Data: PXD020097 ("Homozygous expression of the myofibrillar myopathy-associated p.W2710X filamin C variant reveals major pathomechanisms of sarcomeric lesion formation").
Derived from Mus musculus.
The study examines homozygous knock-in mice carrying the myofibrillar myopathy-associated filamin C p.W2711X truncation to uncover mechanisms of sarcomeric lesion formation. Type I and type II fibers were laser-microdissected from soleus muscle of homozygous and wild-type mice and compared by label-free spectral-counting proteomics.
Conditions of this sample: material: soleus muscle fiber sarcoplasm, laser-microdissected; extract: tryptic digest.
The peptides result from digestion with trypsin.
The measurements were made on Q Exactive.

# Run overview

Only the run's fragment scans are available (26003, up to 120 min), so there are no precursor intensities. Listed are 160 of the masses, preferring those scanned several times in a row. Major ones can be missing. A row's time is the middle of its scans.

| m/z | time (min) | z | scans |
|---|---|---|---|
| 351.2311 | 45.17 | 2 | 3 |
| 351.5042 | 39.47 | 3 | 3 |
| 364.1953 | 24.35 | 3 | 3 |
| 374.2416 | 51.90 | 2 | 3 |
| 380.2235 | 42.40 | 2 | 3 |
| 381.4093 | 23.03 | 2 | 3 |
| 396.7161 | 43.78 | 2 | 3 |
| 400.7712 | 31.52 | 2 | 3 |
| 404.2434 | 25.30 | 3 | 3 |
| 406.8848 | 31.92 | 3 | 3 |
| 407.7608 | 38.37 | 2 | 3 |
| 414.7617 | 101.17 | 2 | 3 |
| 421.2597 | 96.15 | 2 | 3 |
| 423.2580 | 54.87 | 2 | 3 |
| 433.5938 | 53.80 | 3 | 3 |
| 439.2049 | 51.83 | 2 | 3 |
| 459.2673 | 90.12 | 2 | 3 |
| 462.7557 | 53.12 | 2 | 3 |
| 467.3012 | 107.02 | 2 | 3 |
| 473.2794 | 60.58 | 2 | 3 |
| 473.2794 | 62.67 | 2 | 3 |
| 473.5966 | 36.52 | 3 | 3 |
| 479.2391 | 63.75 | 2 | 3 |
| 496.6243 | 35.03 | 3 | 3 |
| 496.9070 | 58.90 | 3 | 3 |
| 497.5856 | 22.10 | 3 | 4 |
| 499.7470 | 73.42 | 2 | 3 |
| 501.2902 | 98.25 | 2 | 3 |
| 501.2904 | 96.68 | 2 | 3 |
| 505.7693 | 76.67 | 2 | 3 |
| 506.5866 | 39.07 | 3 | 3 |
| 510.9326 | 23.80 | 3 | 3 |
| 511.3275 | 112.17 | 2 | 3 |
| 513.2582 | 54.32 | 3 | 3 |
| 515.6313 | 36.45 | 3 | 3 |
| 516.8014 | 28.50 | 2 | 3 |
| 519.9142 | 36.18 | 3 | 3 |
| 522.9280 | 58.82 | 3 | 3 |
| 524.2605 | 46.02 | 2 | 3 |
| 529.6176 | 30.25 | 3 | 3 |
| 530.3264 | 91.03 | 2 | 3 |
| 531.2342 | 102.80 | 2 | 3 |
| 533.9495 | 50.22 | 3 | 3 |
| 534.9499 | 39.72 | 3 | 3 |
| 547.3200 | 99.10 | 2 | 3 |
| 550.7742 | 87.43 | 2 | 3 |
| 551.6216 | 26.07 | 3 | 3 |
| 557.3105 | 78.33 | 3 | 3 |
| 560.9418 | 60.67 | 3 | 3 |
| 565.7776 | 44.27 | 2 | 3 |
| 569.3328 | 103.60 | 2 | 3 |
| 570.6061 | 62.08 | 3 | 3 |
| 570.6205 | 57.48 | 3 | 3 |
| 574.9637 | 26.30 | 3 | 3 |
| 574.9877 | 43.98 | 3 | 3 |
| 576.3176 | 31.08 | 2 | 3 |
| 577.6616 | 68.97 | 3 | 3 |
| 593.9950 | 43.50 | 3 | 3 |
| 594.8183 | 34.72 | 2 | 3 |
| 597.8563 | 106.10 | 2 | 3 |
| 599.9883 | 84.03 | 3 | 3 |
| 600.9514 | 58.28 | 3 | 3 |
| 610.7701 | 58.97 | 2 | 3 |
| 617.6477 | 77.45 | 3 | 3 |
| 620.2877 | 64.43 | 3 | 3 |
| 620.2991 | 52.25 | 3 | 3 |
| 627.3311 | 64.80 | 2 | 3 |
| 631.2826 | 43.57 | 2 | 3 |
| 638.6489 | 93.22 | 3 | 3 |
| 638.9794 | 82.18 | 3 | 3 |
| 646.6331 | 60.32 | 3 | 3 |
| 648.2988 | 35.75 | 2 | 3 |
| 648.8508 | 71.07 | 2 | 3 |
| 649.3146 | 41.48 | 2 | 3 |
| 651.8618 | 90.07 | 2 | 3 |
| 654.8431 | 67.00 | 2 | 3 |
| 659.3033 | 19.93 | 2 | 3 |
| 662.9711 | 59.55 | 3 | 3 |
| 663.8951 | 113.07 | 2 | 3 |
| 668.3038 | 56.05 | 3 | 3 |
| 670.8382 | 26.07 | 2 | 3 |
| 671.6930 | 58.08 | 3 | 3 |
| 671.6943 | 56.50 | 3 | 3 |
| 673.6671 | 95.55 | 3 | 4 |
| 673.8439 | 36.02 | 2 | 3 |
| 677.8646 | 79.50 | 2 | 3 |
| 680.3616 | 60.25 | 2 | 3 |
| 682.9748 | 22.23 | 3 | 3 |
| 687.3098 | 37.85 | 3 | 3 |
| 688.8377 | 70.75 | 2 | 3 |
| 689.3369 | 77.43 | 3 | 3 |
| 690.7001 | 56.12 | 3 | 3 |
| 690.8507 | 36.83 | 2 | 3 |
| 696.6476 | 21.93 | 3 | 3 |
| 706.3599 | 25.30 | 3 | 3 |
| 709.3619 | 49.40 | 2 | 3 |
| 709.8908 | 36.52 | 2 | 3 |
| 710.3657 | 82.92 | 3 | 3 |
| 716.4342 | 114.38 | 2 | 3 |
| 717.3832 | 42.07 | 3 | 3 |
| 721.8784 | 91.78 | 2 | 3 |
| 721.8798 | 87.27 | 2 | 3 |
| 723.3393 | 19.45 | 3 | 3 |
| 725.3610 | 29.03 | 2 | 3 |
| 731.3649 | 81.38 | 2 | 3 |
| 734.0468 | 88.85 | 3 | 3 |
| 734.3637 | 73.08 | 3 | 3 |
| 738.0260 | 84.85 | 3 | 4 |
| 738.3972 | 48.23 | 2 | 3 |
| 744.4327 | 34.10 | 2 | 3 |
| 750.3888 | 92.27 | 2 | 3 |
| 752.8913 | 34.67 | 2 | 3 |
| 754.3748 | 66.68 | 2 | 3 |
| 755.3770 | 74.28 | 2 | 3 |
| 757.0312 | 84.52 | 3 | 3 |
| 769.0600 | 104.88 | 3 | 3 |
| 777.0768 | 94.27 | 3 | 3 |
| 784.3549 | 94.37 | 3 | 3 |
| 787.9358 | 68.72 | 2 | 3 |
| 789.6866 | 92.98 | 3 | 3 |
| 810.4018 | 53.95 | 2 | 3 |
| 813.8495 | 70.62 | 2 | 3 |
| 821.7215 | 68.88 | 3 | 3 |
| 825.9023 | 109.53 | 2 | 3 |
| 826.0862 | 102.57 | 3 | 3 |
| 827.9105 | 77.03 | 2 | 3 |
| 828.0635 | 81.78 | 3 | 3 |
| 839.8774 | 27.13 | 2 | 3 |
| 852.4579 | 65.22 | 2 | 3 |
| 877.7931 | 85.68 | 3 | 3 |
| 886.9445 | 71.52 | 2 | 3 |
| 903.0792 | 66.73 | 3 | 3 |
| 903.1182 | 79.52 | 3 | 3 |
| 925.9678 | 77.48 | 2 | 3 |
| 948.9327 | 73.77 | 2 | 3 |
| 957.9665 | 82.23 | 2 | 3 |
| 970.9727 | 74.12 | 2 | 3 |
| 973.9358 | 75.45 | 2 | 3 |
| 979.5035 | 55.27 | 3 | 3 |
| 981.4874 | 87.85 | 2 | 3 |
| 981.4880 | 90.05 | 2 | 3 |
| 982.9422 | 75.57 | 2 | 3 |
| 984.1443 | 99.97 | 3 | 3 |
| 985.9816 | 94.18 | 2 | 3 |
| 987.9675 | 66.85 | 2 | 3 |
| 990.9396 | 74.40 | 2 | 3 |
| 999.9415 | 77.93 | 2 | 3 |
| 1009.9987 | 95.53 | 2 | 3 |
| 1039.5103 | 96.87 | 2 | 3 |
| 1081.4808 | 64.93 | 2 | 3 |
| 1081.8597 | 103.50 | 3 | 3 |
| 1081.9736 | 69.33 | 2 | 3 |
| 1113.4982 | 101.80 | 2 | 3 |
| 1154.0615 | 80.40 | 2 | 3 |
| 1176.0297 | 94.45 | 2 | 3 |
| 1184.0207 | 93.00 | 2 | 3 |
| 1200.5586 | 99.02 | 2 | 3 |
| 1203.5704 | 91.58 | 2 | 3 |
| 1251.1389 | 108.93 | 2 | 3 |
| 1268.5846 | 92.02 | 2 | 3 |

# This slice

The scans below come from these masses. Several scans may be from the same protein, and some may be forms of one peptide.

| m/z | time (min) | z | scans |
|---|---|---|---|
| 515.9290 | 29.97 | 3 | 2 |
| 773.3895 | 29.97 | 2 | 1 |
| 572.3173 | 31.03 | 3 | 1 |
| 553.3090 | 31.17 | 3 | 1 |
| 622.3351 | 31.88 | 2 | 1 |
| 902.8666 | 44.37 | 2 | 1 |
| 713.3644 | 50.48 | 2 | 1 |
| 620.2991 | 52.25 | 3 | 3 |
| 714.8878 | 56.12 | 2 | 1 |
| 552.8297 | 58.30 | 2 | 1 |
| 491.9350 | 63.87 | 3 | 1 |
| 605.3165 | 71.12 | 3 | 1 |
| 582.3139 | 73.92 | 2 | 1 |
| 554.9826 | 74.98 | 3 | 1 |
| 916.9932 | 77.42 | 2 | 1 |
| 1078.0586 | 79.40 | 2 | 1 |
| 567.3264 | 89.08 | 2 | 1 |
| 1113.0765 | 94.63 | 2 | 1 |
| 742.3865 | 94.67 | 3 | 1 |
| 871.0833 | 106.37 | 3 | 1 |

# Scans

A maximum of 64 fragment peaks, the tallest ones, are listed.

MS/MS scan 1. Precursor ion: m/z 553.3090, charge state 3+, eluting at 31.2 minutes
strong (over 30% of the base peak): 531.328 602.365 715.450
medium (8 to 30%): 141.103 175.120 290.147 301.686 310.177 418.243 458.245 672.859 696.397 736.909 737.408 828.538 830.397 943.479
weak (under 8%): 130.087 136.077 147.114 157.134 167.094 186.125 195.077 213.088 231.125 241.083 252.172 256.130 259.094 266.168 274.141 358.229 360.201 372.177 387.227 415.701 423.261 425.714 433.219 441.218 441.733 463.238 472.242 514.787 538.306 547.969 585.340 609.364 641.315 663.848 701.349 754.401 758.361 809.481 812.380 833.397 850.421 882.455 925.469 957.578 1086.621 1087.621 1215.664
Call: KGC[Carbamidomethyl]LWANLLARIDK [50%]; or KGC[Carbamidomethyl]LWALNLARIDK [5%]
The order of two neighbouring residues is in doubt.
What each peak is for the leading candidate: 147.114 (y(1)+ +K), 531.328 (y(4)+ +RID), 266.168 (y(4)++), 602.365 (y(5)+ +A), 301.686 (y(5)++), 715.450 (y(6)+ +L), 358.229 (y(6)++), 828.538 (y(7)+ +L), 736.909 (y(12)++), 186.125 (b(2)+ +KG), 830.397 (b(7)+), 415.701 (b(7)++), 943.479 (b(8)+ +L), 472.242 (b(8)++), 130.087 (y(1)-NH3+), 585.340 (y(5)-NH3+), 925.469 (b(8)-H2O+), 463.238 (b(8)-H2O++), 737.408 (y(12)++ iso1)

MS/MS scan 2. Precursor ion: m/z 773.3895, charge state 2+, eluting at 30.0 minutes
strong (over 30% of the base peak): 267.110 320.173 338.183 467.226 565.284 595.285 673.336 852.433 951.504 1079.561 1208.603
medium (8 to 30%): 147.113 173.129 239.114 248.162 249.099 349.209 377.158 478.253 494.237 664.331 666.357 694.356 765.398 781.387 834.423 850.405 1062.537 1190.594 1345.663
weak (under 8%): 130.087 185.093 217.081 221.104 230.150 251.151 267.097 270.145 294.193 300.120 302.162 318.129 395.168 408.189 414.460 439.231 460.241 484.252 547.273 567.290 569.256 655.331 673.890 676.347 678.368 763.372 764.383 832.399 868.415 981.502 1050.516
Call: SIHEQVSSISETTK [99%]
What each peak is: 147.113 (y(1)+ +K), 248.162 (y(2)+ +T), 349.209 (y(3)+ +T), 478.253 (y(4)+ +E), 565.284 (y(5)+ +S), 678.368 (y(6)+ +I), 765.398 (y(7)+ +S), 852.433 (y(8)+ +S), 951.504 (y(9)+ +V), 1079.561 (y(10)+ +Q), 1208.603 (y(11)+ +E), 1345.663 (y(12)+ +H), 673.336 (y(12)++), 338.183 (b(3)+ +SIH), 467.226 (b(4)+ +E), 595.285 (b(5)+ +Q), 694.356 (b(6)+ +V), 781.387 (b(7)+ +S), 868.415 (b(8)+ +S), 981.502 (b(9)+ +I), 130.087 (y(1)-NH3+), 230.150 (y(2)-H2O+), 460.241 (y(4)-H2O+), 547.273 (y(5)-H2O+), 834.423 (y(8)-H2O+), 1062.537 (y(10)-NH3+), 1190.594 (y(11)-H2O+), 664.331 (y(12)-H2O++), 320.173 (b(3)-H2O+), 676.347 (b(6)-H2O+), 763.372 (b(7)-H2O+), 850.405 (b(8)-H2O+), 1050.516 (b(10)-H2O+), 173.129 (a(2)+), 439.231 (a(4)+), 567.290 (a(5)+), 666.357 (a(6)+), 764.383 (prec-H2O++), 217.081 (SE internal), 239.114 (HE-CO internal), 249.099 (HE-H2O internal), 251.151 (IH internal), 267.110 (HE internal), 300.120 (SET-H2O internal), 318.129 (SET internal), 377.158 (HEQ-H2O internal), 395.168 (HEQ internal), 494.237 (HEQV internal)

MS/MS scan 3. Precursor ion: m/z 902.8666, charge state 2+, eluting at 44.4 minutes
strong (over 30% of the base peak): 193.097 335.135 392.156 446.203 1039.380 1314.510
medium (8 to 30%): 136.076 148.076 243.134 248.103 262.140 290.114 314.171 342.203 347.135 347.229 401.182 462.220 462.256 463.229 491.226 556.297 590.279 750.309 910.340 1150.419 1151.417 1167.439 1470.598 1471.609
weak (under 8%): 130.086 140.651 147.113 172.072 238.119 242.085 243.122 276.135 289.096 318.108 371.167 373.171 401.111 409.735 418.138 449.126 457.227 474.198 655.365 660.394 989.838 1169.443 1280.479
Call: [Carbamidomethyl]-YNGVFQEC[Carbamidomethyl]C[Carbamidomethyl]QAEDK [50%]
What each peak is: 147.113 (y(1)+ +K), 262.140 (y(2)+ +D), 462.220 (y(4)+ +AE), 590.279 (y(5)+ +Q), 750.309 (y(6)+ +C[Carbamidomethyl]), 910.340 (y(7)+ +C[Carbamidomethyl]), 1039.380 (y(8)+ +E), 1167.439 (y(9)+ +Q), 1314.510 (y(10)+ +F), 1470.598 (y(12)+ +GV), 335.135 (b(2)+ +[Carbamidomethyl]-YN), 392.156 (b(3)+ +G), 491.226 (b(4)+ +V), 130.086 (y(1)-NH3+), 373.171 (y(3)-H2O+), 1150.419 (y(9)-NH3+), 318.108 (b(2)-NH3+), 474.198 (b(4)-NH3+), 193.097 (a(1)+), 463.229 (a(4)+), 172.072 (NG internal), 276.135 (FQ internal), 289.096 (C[Carbamidomethyl]Q internal), 418.138 (QEC[Carbamidomethyl] internal), 449.126 (C[Carbamidomethyl]C[Carbamidomethyl]Q internal), 136.076 (immonium Y), 1151.417 (y(9)-NH3+ iso1), 1471.609 (y(12)+ iso1)

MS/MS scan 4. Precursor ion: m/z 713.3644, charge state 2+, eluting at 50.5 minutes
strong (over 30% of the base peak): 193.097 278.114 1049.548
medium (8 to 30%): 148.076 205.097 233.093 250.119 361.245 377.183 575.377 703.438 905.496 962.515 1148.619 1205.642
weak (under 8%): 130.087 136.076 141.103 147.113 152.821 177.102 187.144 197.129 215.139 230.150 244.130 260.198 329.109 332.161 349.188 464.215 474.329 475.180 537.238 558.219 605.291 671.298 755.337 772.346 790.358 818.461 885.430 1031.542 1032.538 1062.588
Call: [Carbamidomethyl]-YGVSGSDQTLTIK [85%]
What each peak is: 147.113 (y(1)+ +K), 260.198 (y(2)+ +I), 361.245 (y(3)+ +T), 474.329 (y(4)+ +L), 575.377 (y(5)+ +T), 703.438 (y(6)+ +Q), 818.461 (y(7)+ +D), 905.496 (y(8)+ +S), 962.515 (y(9)+ +G), 1049.548 (y(10)+ +S), 1148.619 (y(11)+ +V), 1205.642 (y(12)+ +G), 278.114 (b(2)+ +[Carbamidomethyl]-YG), 377.183 (b(3)+ +V), 464.215 (b(4)+ +S), 130.087 (y(1)-NH3+), 1031.542 (y(10)-H2O+), 193.097 (a(1)+), 250.119 (a(2)+), 349.188 (a(3)+), 187.144 (TL-CO internal), 197.129 (TL-H2O internal), 215.139 (TL internal), 244.130 (GVS internal), 136.076 (immonium Y), 1032.538 (y(10)-H2O+ iso1)

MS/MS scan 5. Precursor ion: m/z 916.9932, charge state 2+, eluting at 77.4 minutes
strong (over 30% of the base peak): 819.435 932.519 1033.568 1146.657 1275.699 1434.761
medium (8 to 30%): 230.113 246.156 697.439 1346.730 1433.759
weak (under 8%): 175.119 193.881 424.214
Call: AVTQSAEITIPVTFEAR [99%]
What each peak is: 175.119 (y(1)+ +R), 246.156 (y(2)+ +A), 819.435 (y(7)+), 932.519 (y(8)+ +I), 1033.568 (y(9)+ +T), 1146.657 (y(10)+ +I), 1275.699 (y(11)+ +E), 1346.730 (y(12)+ +A), 1433.759 (y(13)+ +S), 230.113 (TQ internal)

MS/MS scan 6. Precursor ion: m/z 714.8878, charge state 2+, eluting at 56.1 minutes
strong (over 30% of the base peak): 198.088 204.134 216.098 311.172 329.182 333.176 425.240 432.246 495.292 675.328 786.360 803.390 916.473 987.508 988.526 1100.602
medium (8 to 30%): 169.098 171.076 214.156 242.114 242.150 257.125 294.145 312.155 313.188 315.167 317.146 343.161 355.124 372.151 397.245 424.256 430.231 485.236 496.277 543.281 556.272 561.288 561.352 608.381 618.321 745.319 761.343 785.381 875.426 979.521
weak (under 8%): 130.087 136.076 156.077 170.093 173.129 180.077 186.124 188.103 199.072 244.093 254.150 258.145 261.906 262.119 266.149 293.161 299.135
Call: QSILAIQNEVEK[Carbamidomethyl] [60%]; or QSILAIQNEVE[Carbamidomethyl]K [10%]
Too few site-determining ions to place the modification firmly.
What each peak is for the leading candidate: 204.134 (y(1)+ +K[Carbamidomethyl]), 333.176 (y(2)+ +E), 432.246 (y(3)+ +V), 561.288 (y(4)+ +E), 675.328 (y(5)+ +N), 803.390 (y(6)+ +Q), 916.473 (y(7)+ +I), 987.508 (y(8)+ +A), 1100.602 (y(9)+ +L), 216.098 (b(2)+ +QS), 329.182 (b(3)+ +I), 186.124 (y(1)-H2O+), 315.167 (y(2)-H2O+), 543.281 (y(4)-H2O+), 785.381 (y(6)-H2O+), 786.360 (y(6)-NH3+), 198.088 (b(2)-H2O+), 199.072 (b(2)-NH3+), 311.172 (b(3)-H2O+), 312.155 (b(3)-NH3+), 424.256 (b(4)-H2O+), 425.240 (b(4)-NH3+), 495.292 (b(5)-H2O+), 496.277 (b(5)-NH3+), 608.381 (b(6)-H2O+), 979.521 (b(9)-H2O+), 188.103 (a(2)+), 214.156 (IQ-CO internal), 242.150 (IQ internal), 244.093 (NE internal), 313.188 (AIQ internal), 343.161 (NEV internal), 372.151 (QNE internal), 485.236 (IQNE internal)

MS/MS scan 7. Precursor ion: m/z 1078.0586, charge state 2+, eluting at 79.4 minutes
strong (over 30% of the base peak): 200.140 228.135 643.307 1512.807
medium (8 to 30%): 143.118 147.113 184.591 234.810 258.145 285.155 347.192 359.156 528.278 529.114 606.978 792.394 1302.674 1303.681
Call: [Carbamidomethyl]-LNKDDPIGNINLAMEIAEK [35%]
What each peak is: 147.113 (y(1)+ +K), 347.192 (y(3)+ +AE), 1302.674 (y(12)+), 1512.807 (y(14)+ +PI), 285.155 (b(2)+ +[Carbamidomethyl]-LN), 528.278 (b(4)+ +KD), 643.307 (b(5)+ +D), 258.145 (y(2)-H2O+), 143.118 (a(1)+), 200.140 (NI-CO internal), 228.135 (NI internal), 359.156 (KDD internal), 1303.681 (y(12)+ iso1)

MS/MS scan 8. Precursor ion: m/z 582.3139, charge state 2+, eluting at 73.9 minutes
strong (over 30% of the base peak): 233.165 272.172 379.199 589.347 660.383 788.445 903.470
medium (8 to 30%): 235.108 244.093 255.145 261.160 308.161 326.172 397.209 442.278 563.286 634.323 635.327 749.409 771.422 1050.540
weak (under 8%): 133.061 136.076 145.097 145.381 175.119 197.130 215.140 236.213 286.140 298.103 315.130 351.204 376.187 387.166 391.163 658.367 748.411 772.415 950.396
Call: none found

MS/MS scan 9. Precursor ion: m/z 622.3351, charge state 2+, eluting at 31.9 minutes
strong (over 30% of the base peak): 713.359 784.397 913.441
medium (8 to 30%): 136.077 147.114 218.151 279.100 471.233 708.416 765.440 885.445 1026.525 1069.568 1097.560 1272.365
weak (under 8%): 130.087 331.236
Call: [Carbamidomethyl]-RQELEAELAK [55%]; or RQE[Carbamidomethyl]LEAELAK [10%]
Too few site-determining ions to place the modification firmly.
What each peak is for the leading candidate: 147.114 (y(1)+ +K), 218.151 (y(2)+ +A), 331.236 (y(3)+ +L), 471.233 (b(3)+ +[Carbamidomethyl]-RQE), 713.359 (b(5)+ +LE), 784.397 (b(6)+ +A), 913.441 (b(7)+ +E), 1026.525 (b(8)+ +L), 1097.560 (b(9)+ +A), 130.087 (y(1)-NH3+), 885.445 (a(7)+), 1069.568 (a(9)+)

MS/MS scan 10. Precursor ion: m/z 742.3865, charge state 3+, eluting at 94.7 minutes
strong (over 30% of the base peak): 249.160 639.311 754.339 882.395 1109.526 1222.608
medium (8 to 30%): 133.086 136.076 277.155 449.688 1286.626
Call: IYLTADNLVLNLQDESFTR [90%]
What each peak is: 639.311 (y(5)+), 754.339 (y(6)+ +D), 882.395 (y(7)+ +Q), 1109.526 (y(9)+ +NL), 1222.608 (y(10)+ +L), 277.155 (b(2)+ +IY), 249.160 (a(2)+), 136.076 (immonium Y)

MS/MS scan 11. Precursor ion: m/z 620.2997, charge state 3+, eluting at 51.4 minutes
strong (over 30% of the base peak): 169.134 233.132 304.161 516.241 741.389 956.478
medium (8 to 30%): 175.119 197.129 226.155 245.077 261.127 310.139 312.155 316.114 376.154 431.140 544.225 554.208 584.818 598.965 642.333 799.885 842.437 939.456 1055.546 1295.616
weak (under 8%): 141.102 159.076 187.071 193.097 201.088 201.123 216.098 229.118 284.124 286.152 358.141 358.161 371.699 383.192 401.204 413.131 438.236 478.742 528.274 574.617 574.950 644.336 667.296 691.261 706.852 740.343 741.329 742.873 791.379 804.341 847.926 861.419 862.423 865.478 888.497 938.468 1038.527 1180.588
Call: M[Oxidation]LDAEDIVNTPKPDER [99%]
What each peak is: 175.119 (y(1)+ +R), 304.161 (y(2)+ +E), 516.241 (y(4)+ +PD), 644.336 (y(5)+ +K), 741.389 (y(6)+ +P), 842.437 (y(7)+ +T), 956.478 (y(8)+ +N), 478.742 (y(8)++), 1055.546 (y(9)+ +V), 528.274 (y(9)++), 584.818 (y(10)++ +I), 642.333 (y(11)++ +D), 706.852 (y(12)++ +E), 799.885 (y(14)++ +DA), 261.127 (b(2)+ +M[Oxidation]L), 376.154 (b(3)+ +D), 691.261 (b(6)+ +AED), 804.341 (b(7)+ +I), 286.152 (y(2)-H2O+), 938.468 (y(8)-H2O+), 939.456 (y(8)-NH3+), 1038.527 (y(9)-NH3+), 791.379 (y(14)-NH3++), 197.129 (b(2)-CH4SO+), 312.155 (b(3)-CH4SO+), 358.141 (b(3)-H2O+), 383.192 (b(4)-CH4SO+), 740.343 (b(7)-CH4SO+), 233.132 (a(2)+), 598.965 (prec-CH4SO+++), 159.076 (DA-CO internal), 187.071 (DA internal), 201.088 (AE internal), 201.123 (LD-CO internal), 216.098 (NT internal), 226.155 (PK internal), 229.118 (LD internal), 245.077 (ED internal), 316.114 (DAE internal), 358.161 (EDI internal), 431.140 (DAED internal), 438.236 (PKPD internal)

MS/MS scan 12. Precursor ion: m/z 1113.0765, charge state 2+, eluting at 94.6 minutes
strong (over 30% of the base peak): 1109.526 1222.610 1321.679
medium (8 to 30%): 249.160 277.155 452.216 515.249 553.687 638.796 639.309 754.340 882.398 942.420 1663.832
Same neutral mass as scan 10, at another charge and at about the same time. Shared peaks include that scan's b(2)+, y(5)+, y(6)+, y(7)+, y(9)+ and y(10)+.
Call: IYLTADNLVLNLQDESFTR [90%]
What each peak is: 639.309 (y(5)+), 754.340 (y(6)+ +D), 882.398 (y(7)+ +Q), 1109.526 (y(9)+ +NL), 1222.610 (y(10)+ +L), 1321.679 (y(11)+ +V), 1663.832 (y(14)+ +DNL), 277.155 (b(2)+ +IY), 249.160 (a(2)+)

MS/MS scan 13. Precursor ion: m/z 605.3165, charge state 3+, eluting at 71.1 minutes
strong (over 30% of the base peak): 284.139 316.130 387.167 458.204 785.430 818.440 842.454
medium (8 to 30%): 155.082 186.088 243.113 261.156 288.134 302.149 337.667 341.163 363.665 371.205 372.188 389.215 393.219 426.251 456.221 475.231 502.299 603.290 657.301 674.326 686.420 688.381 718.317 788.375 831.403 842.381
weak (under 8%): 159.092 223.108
Call: [Carbamidomethyl]-QFAAQANAIGPWIQNK [50%]
What each peak is: 261.156 (y(2)+ +NK), 389.215 (y(3)+ +Q), 502.299 (y(4)+ +I), 688.381 (y(5)+ +W), 785.430 (y(6)+ +P), 393.219 (y(6)++), 842.454 (y(7)+ +G), 186.088 (b(1)+ +[Carbamidomethyl]-Q), 475.231 (b(4)+ +FAA), 603.290 (b(5)+ +Q), 674.326 (b(6)+ +A), 788.375 (b(7)+ +N), 371.205 (y(3)-H2O+), 372.188 (y(3)-NH3+), 316.130 (b(2)-NH3+), 387.167 (b(3)-NH3+), 458.204 (b(4)-NH3+), 657.301 (b(6)-NH3+), 842.381 (b(8)-NH3+), 155.082 (GP internal), 284.139 (PW internal), 341.163 (GPW internal), 159.092 (immonium W)

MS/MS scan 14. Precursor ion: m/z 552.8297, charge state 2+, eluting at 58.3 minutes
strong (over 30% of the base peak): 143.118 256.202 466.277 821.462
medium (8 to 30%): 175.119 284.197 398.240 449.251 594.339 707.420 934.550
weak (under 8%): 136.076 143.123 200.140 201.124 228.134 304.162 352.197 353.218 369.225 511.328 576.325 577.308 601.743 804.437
Call: [Carbamidomethyl]-LLNIQPPPR [90%]
What each peak is: 175.119 (y(1)+ +R), 369.225 (y(3)+ +PP), 466.277 (y(4)+ +P), 594.339 (y(5)+ +Q), 707.420 (y(6)+ +I), 821.462 (y(7)+ +N), 934.550 (y(8)+ +L), 284.197 (b(2)+ +[Carbamidomethyl]-LL), 398.240 (b(3)+ +N), 511.328 (b(4)+ +I), 352.197 (y(3)-NH3+), 449.251 (y(4)-NH3+), 577.308 (y(5)-NH3+), 804.437 (y(7)-NH3+), 143.118 (a(1)+), 256.202 (a(2)+), 200.140 (LN-CO internal), 228.134 (LN internal)

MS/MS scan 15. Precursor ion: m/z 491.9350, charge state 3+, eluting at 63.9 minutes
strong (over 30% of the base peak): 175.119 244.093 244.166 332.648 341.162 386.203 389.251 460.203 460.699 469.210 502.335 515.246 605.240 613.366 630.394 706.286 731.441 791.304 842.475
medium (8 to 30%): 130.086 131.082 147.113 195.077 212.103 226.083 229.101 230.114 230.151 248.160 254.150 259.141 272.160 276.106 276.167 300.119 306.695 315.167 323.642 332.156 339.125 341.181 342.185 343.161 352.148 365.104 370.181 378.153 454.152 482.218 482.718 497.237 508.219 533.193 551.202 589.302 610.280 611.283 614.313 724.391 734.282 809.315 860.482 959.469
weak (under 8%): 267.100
Call: [Carbamidomethyl]-TINEVETQILTR [70%]
What each peak is: 175.119 (y(1)+ +R), 276.167 (y(2)+ +T), 389.251 (y(3)+ +L), 502.335 (y(4)+ +I), 630.394 (y(5)+ +Q), 731.441 (y(6)+ +T), 860.482 (y(7)+ +E), 272.160 (b(2)+ +[Carbamidomethyl]-TI), 386.203 (b(3)+ +N), 515.246 (b(4)+ +E), 614.313 (b(5)+ +V), 259.141 (y(2)-NH3+), 613.366 (y(5)-NH3+), 306.695 (y(5)-H2O++), 842.475 (y(7)-H2O+), 254.150 (b(2)-H2O+), 497.237 (b(4)-H2O+), 131.082 (a(1)+), 244.166 (a(2)+), 212.103 (TQ-H2O internal), 226.083 (NE-H2O internal), 230.114 (TQ internal), 244.093 (NE internal), 343.161 (NEV internal)

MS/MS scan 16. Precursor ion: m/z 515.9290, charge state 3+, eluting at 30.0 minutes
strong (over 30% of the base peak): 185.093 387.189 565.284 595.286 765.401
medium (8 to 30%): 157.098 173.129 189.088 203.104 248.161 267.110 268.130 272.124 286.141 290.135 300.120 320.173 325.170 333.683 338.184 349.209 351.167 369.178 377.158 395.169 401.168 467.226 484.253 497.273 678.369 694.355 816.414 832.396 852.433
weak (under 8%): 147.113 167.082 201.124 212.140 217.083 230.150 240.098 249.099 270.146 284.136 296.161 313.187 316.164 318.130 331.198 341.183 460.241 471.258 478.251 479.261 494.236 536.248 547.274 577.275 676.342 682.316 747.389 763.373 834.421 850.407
The same neutral mass as scan 2, in a different charge state and at about the same time. Recurring here: that scan's y(1)+, y(2)+, y(3)+, y(4)+, y(5)+, y(6)+, y(7)+ and y(8)+.
Call: SIHEQVSSISETTK [99%]
What each peak is: 147.113 (y(1)+ +K), 248.161 (y(2)+ +T), 349.209 (y(3)+ +T), 478.251 (y(4)+ +E), 565.284 (y(5)+ +S), 678.369 (y(6)+ +I), 765.401 (y(7)+ +S), 852.433 (y(8)+ +S), 201.124 (b(2)+ +SI), 338.184 (b(3)+ +H), 467.226 (b(4)+ +E), 595.286 (b(5)+ +Q), 694.355 (b(6)+ +V), 230.150 (y(2)-H2O+), 331.198 (y(3)-H2O+), 460.241 (y(4)-H2O+), 547.274 (y(5)-H2O+), 747.389 (y(7)-H2O+), 834.421 (y(8)-H2O+), 320.173 (b(3)-H2O+), 577.275 (b(5)-H2O+), 676.342 (b(6)-H2O+), 763.373 (b(7)-H2O+), 850.407 (b(8)-H2O+), 173.129 (a(2)+), 185.093 (TT-H2O internal), 189.088 (SE-CO internal), 203.104 (TT internal), 217.083 (SE internal), 249.099 (HE-H2O internal), 267.110 (HE internal), 300.120 (SET-H2O internal), 318.130 (SET internal), 377.158 (HEQ-H2O internal), 395.169 (HEQ internal), 494.236 (HEQV internal)

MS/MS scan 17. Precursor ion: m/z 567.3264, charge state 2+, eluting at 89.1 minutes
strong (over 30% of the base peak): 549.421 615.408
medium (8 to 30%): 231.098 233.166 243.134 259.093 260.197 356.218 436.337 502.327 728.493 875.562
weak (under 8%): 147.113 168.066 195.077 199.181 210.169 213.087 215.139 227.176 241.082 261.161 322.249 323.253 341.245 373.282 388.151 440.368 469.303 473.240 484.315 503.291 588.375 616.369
Call: EEFILEILK [99%]
What each peak is: 147.113 (y(1)+ +K), 260.197 (y(2)+ +L), 373.282 (y(3)+ +I), 502.327 (y(4)+ +E), 615.408 (y(5)+ +L), 728.493 (y(6)+ +I), 875.562 (y(7)+ +F), 259.093 (b(2)+ +EE), 484.315 (y(4)-H2O+), 241.082 (b(2)-H2O+), 388.151 (b(3)-H2O+), 231.098 (a(2)+), 356.218 (ILE internal), 469.303 (ILEI internal)

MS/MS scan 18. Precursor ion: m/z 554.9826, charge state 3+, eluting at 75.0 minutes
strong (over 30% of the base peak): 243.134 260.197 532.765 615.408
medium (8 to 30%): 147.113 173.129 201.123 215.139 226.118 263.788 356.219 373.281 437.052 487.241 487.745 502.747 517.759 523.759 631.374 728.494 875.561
Compared with scan 17, the neutral mass is about 529.29 Da heavier. The peaks in common include scan 17's y(1)+, y(2)+, y(3)+, y(5)+, y(6)+ and y(7)+.
Call: LSSNKEEFILEILK [99%]
What each peak is: 147.113 (y(1)+ +K), 260.197 (y(2)+ +L), 373.281 (y(3)+ +I), 615.408 (y(5)+ +LE), 728.494 (y(6)+ +I), 875.561 (y(7)+ +F), 631.374 (y(10)++ +KEE), 201.123 (b(2)+ +LS), 173.129 (a(2)+), 215.139 (LE-CO internal), 243.134 (LE internal), 356.219 (ILE internal)

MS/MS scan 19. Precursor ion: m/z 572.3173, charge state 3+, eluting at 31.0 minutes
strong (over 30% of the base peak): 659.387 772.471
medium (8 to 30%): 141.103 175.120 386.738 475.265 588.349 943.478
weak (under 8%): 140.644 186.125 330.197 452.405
Call: KGC[Carbamidomethyl]LWALNLARID[Carbamidomethyl]K [35%]; or GMVRTIHFRSASPVR as its M+1 isotope [15%]
Different peptides fit this precursor.
What each peak is for the leading candidate: 588.349 (y(4)+), 659.387 (y(5)+ +A), 330.197 (y(5)++), 772.471 (y(6)+ +L), 386.738 (y(6)++), 186.125 (b(2)+ +KG), 943.478 (b(8)+)

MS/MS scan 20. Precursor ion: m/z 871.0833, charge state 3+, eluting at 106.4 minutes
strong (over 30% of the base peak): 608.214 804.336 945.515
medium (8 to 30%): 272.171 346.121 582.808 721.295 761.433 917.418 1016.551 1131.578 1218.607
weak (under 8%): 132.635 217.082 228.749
Call: [Carbamidomethyl]-C[Carbamidomethyl]QFDLTLSEELSDAPSFITQPR [40%]
What each peak is: 272.171 (y(2)+ +PR), 761.433 (y(6)+), 945.515 (y(8)+ +PS), 1016.551 (y(9)+ +A), 1131.578 (y(10)+ +D), 1218.607 (y(11)+ +S), 346.121 (b(2)+ +[Carbamidomethyl]-C[Carbamidomethyl]Q), 608.214 (b(4)+ +FD), 721.295 (b(5)+ +L), 804.336 (b(6)-H2O+), 917.418 (b(7)-H2O+), 217.082 (SE internal)

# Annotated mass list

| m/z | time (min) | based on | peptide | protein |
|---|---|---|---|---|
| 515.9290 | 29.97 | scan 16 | SIHEQVSSISETTK | Ttn |
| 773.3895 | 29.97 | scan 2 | SIHEQVSSISETTK | Ttn |
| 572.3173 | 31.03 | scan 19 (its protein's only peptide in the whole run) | KGC[Carbamidomethyl]LWALNLARID[Carbamidomethyl]K (only a guess) | Foxn4, if the peptide is right (rests on one peptide) |
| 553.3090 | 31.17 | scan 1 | KGC[Carbamidomethyl]LWANLLARIDK (only a guess) | - |
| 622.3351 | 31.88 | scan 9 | [Carbamidomethyl]-RQELEAELAK (uncertain) | Plec, if the peptide is right |
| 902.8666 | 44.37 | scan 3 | [Carbamidomethyl]-YNGVFQEC[Carbamidomethyl]C[Carbamidomethyl]QAEDK (only a guess) | ALB of Bos taurus, a contaminant, if the peptide is right |
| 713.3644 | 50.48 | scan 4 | [Carbamidomethyl]-YGVSGSDQTLTIK | Ttn |
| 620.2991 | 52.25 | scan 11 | M[Oxidation]LDAEDIVNTPKPDER | Actn2 |
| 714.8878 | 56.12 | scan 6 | QSILAIQNEVEK[Carbamidomethyl] (uncertain) | Actn2, if the peptide is right |
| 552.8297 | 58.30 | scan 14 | [Carbamidomethyl]-LLNIQPPPR | Ndufs2 |
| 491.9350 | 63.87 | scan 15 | [Carbamidomethyl]-TINEVETQILTR (uncertain) | Actn2, if the peptide is right |
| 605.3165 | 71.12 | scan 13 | [Carbamidomethyl]-QFAAQANAIGPWIQNK (uncertain) | Actn2, if the peptide is right |
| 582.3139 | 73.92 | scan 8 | unknown | - |
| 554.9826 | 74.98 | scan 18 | LSSNKEEFILEILK | Ttn |
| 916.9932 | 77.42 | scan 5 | AVTQSAEITIPVTFEAR | Hspb1 |
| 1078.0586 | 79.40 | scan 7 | [Carbamidomethyl]-LNKDDPIGNINLAMEIAEK (only a guess) | Actn2, if the peptide is right |
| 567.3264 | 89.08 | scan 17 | EEFILEILK | Ttn |
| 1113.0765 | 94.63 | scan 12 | IYLTADNLVLNLQDESFTR | Phb2 |
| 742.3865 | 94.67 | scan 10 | IYLTADNLVLNLQDESFTR | Phb2 |
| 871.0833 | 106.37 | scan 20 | [Carbamidomethyl]-C[Carbamidomethyl]QFDLTLSEELSDAPSFITQPR (only a guess) | Ttn, if the peptide is right |

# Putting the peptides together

- Scans 2, 4, 16, 17 and 18: 4 peptides of Titin (Ttn, A2ASS6). These scans cover residues 34602-34615, 34689-34702 and 34874-34886 of its 35213 residues. Scan 20 may belong here too.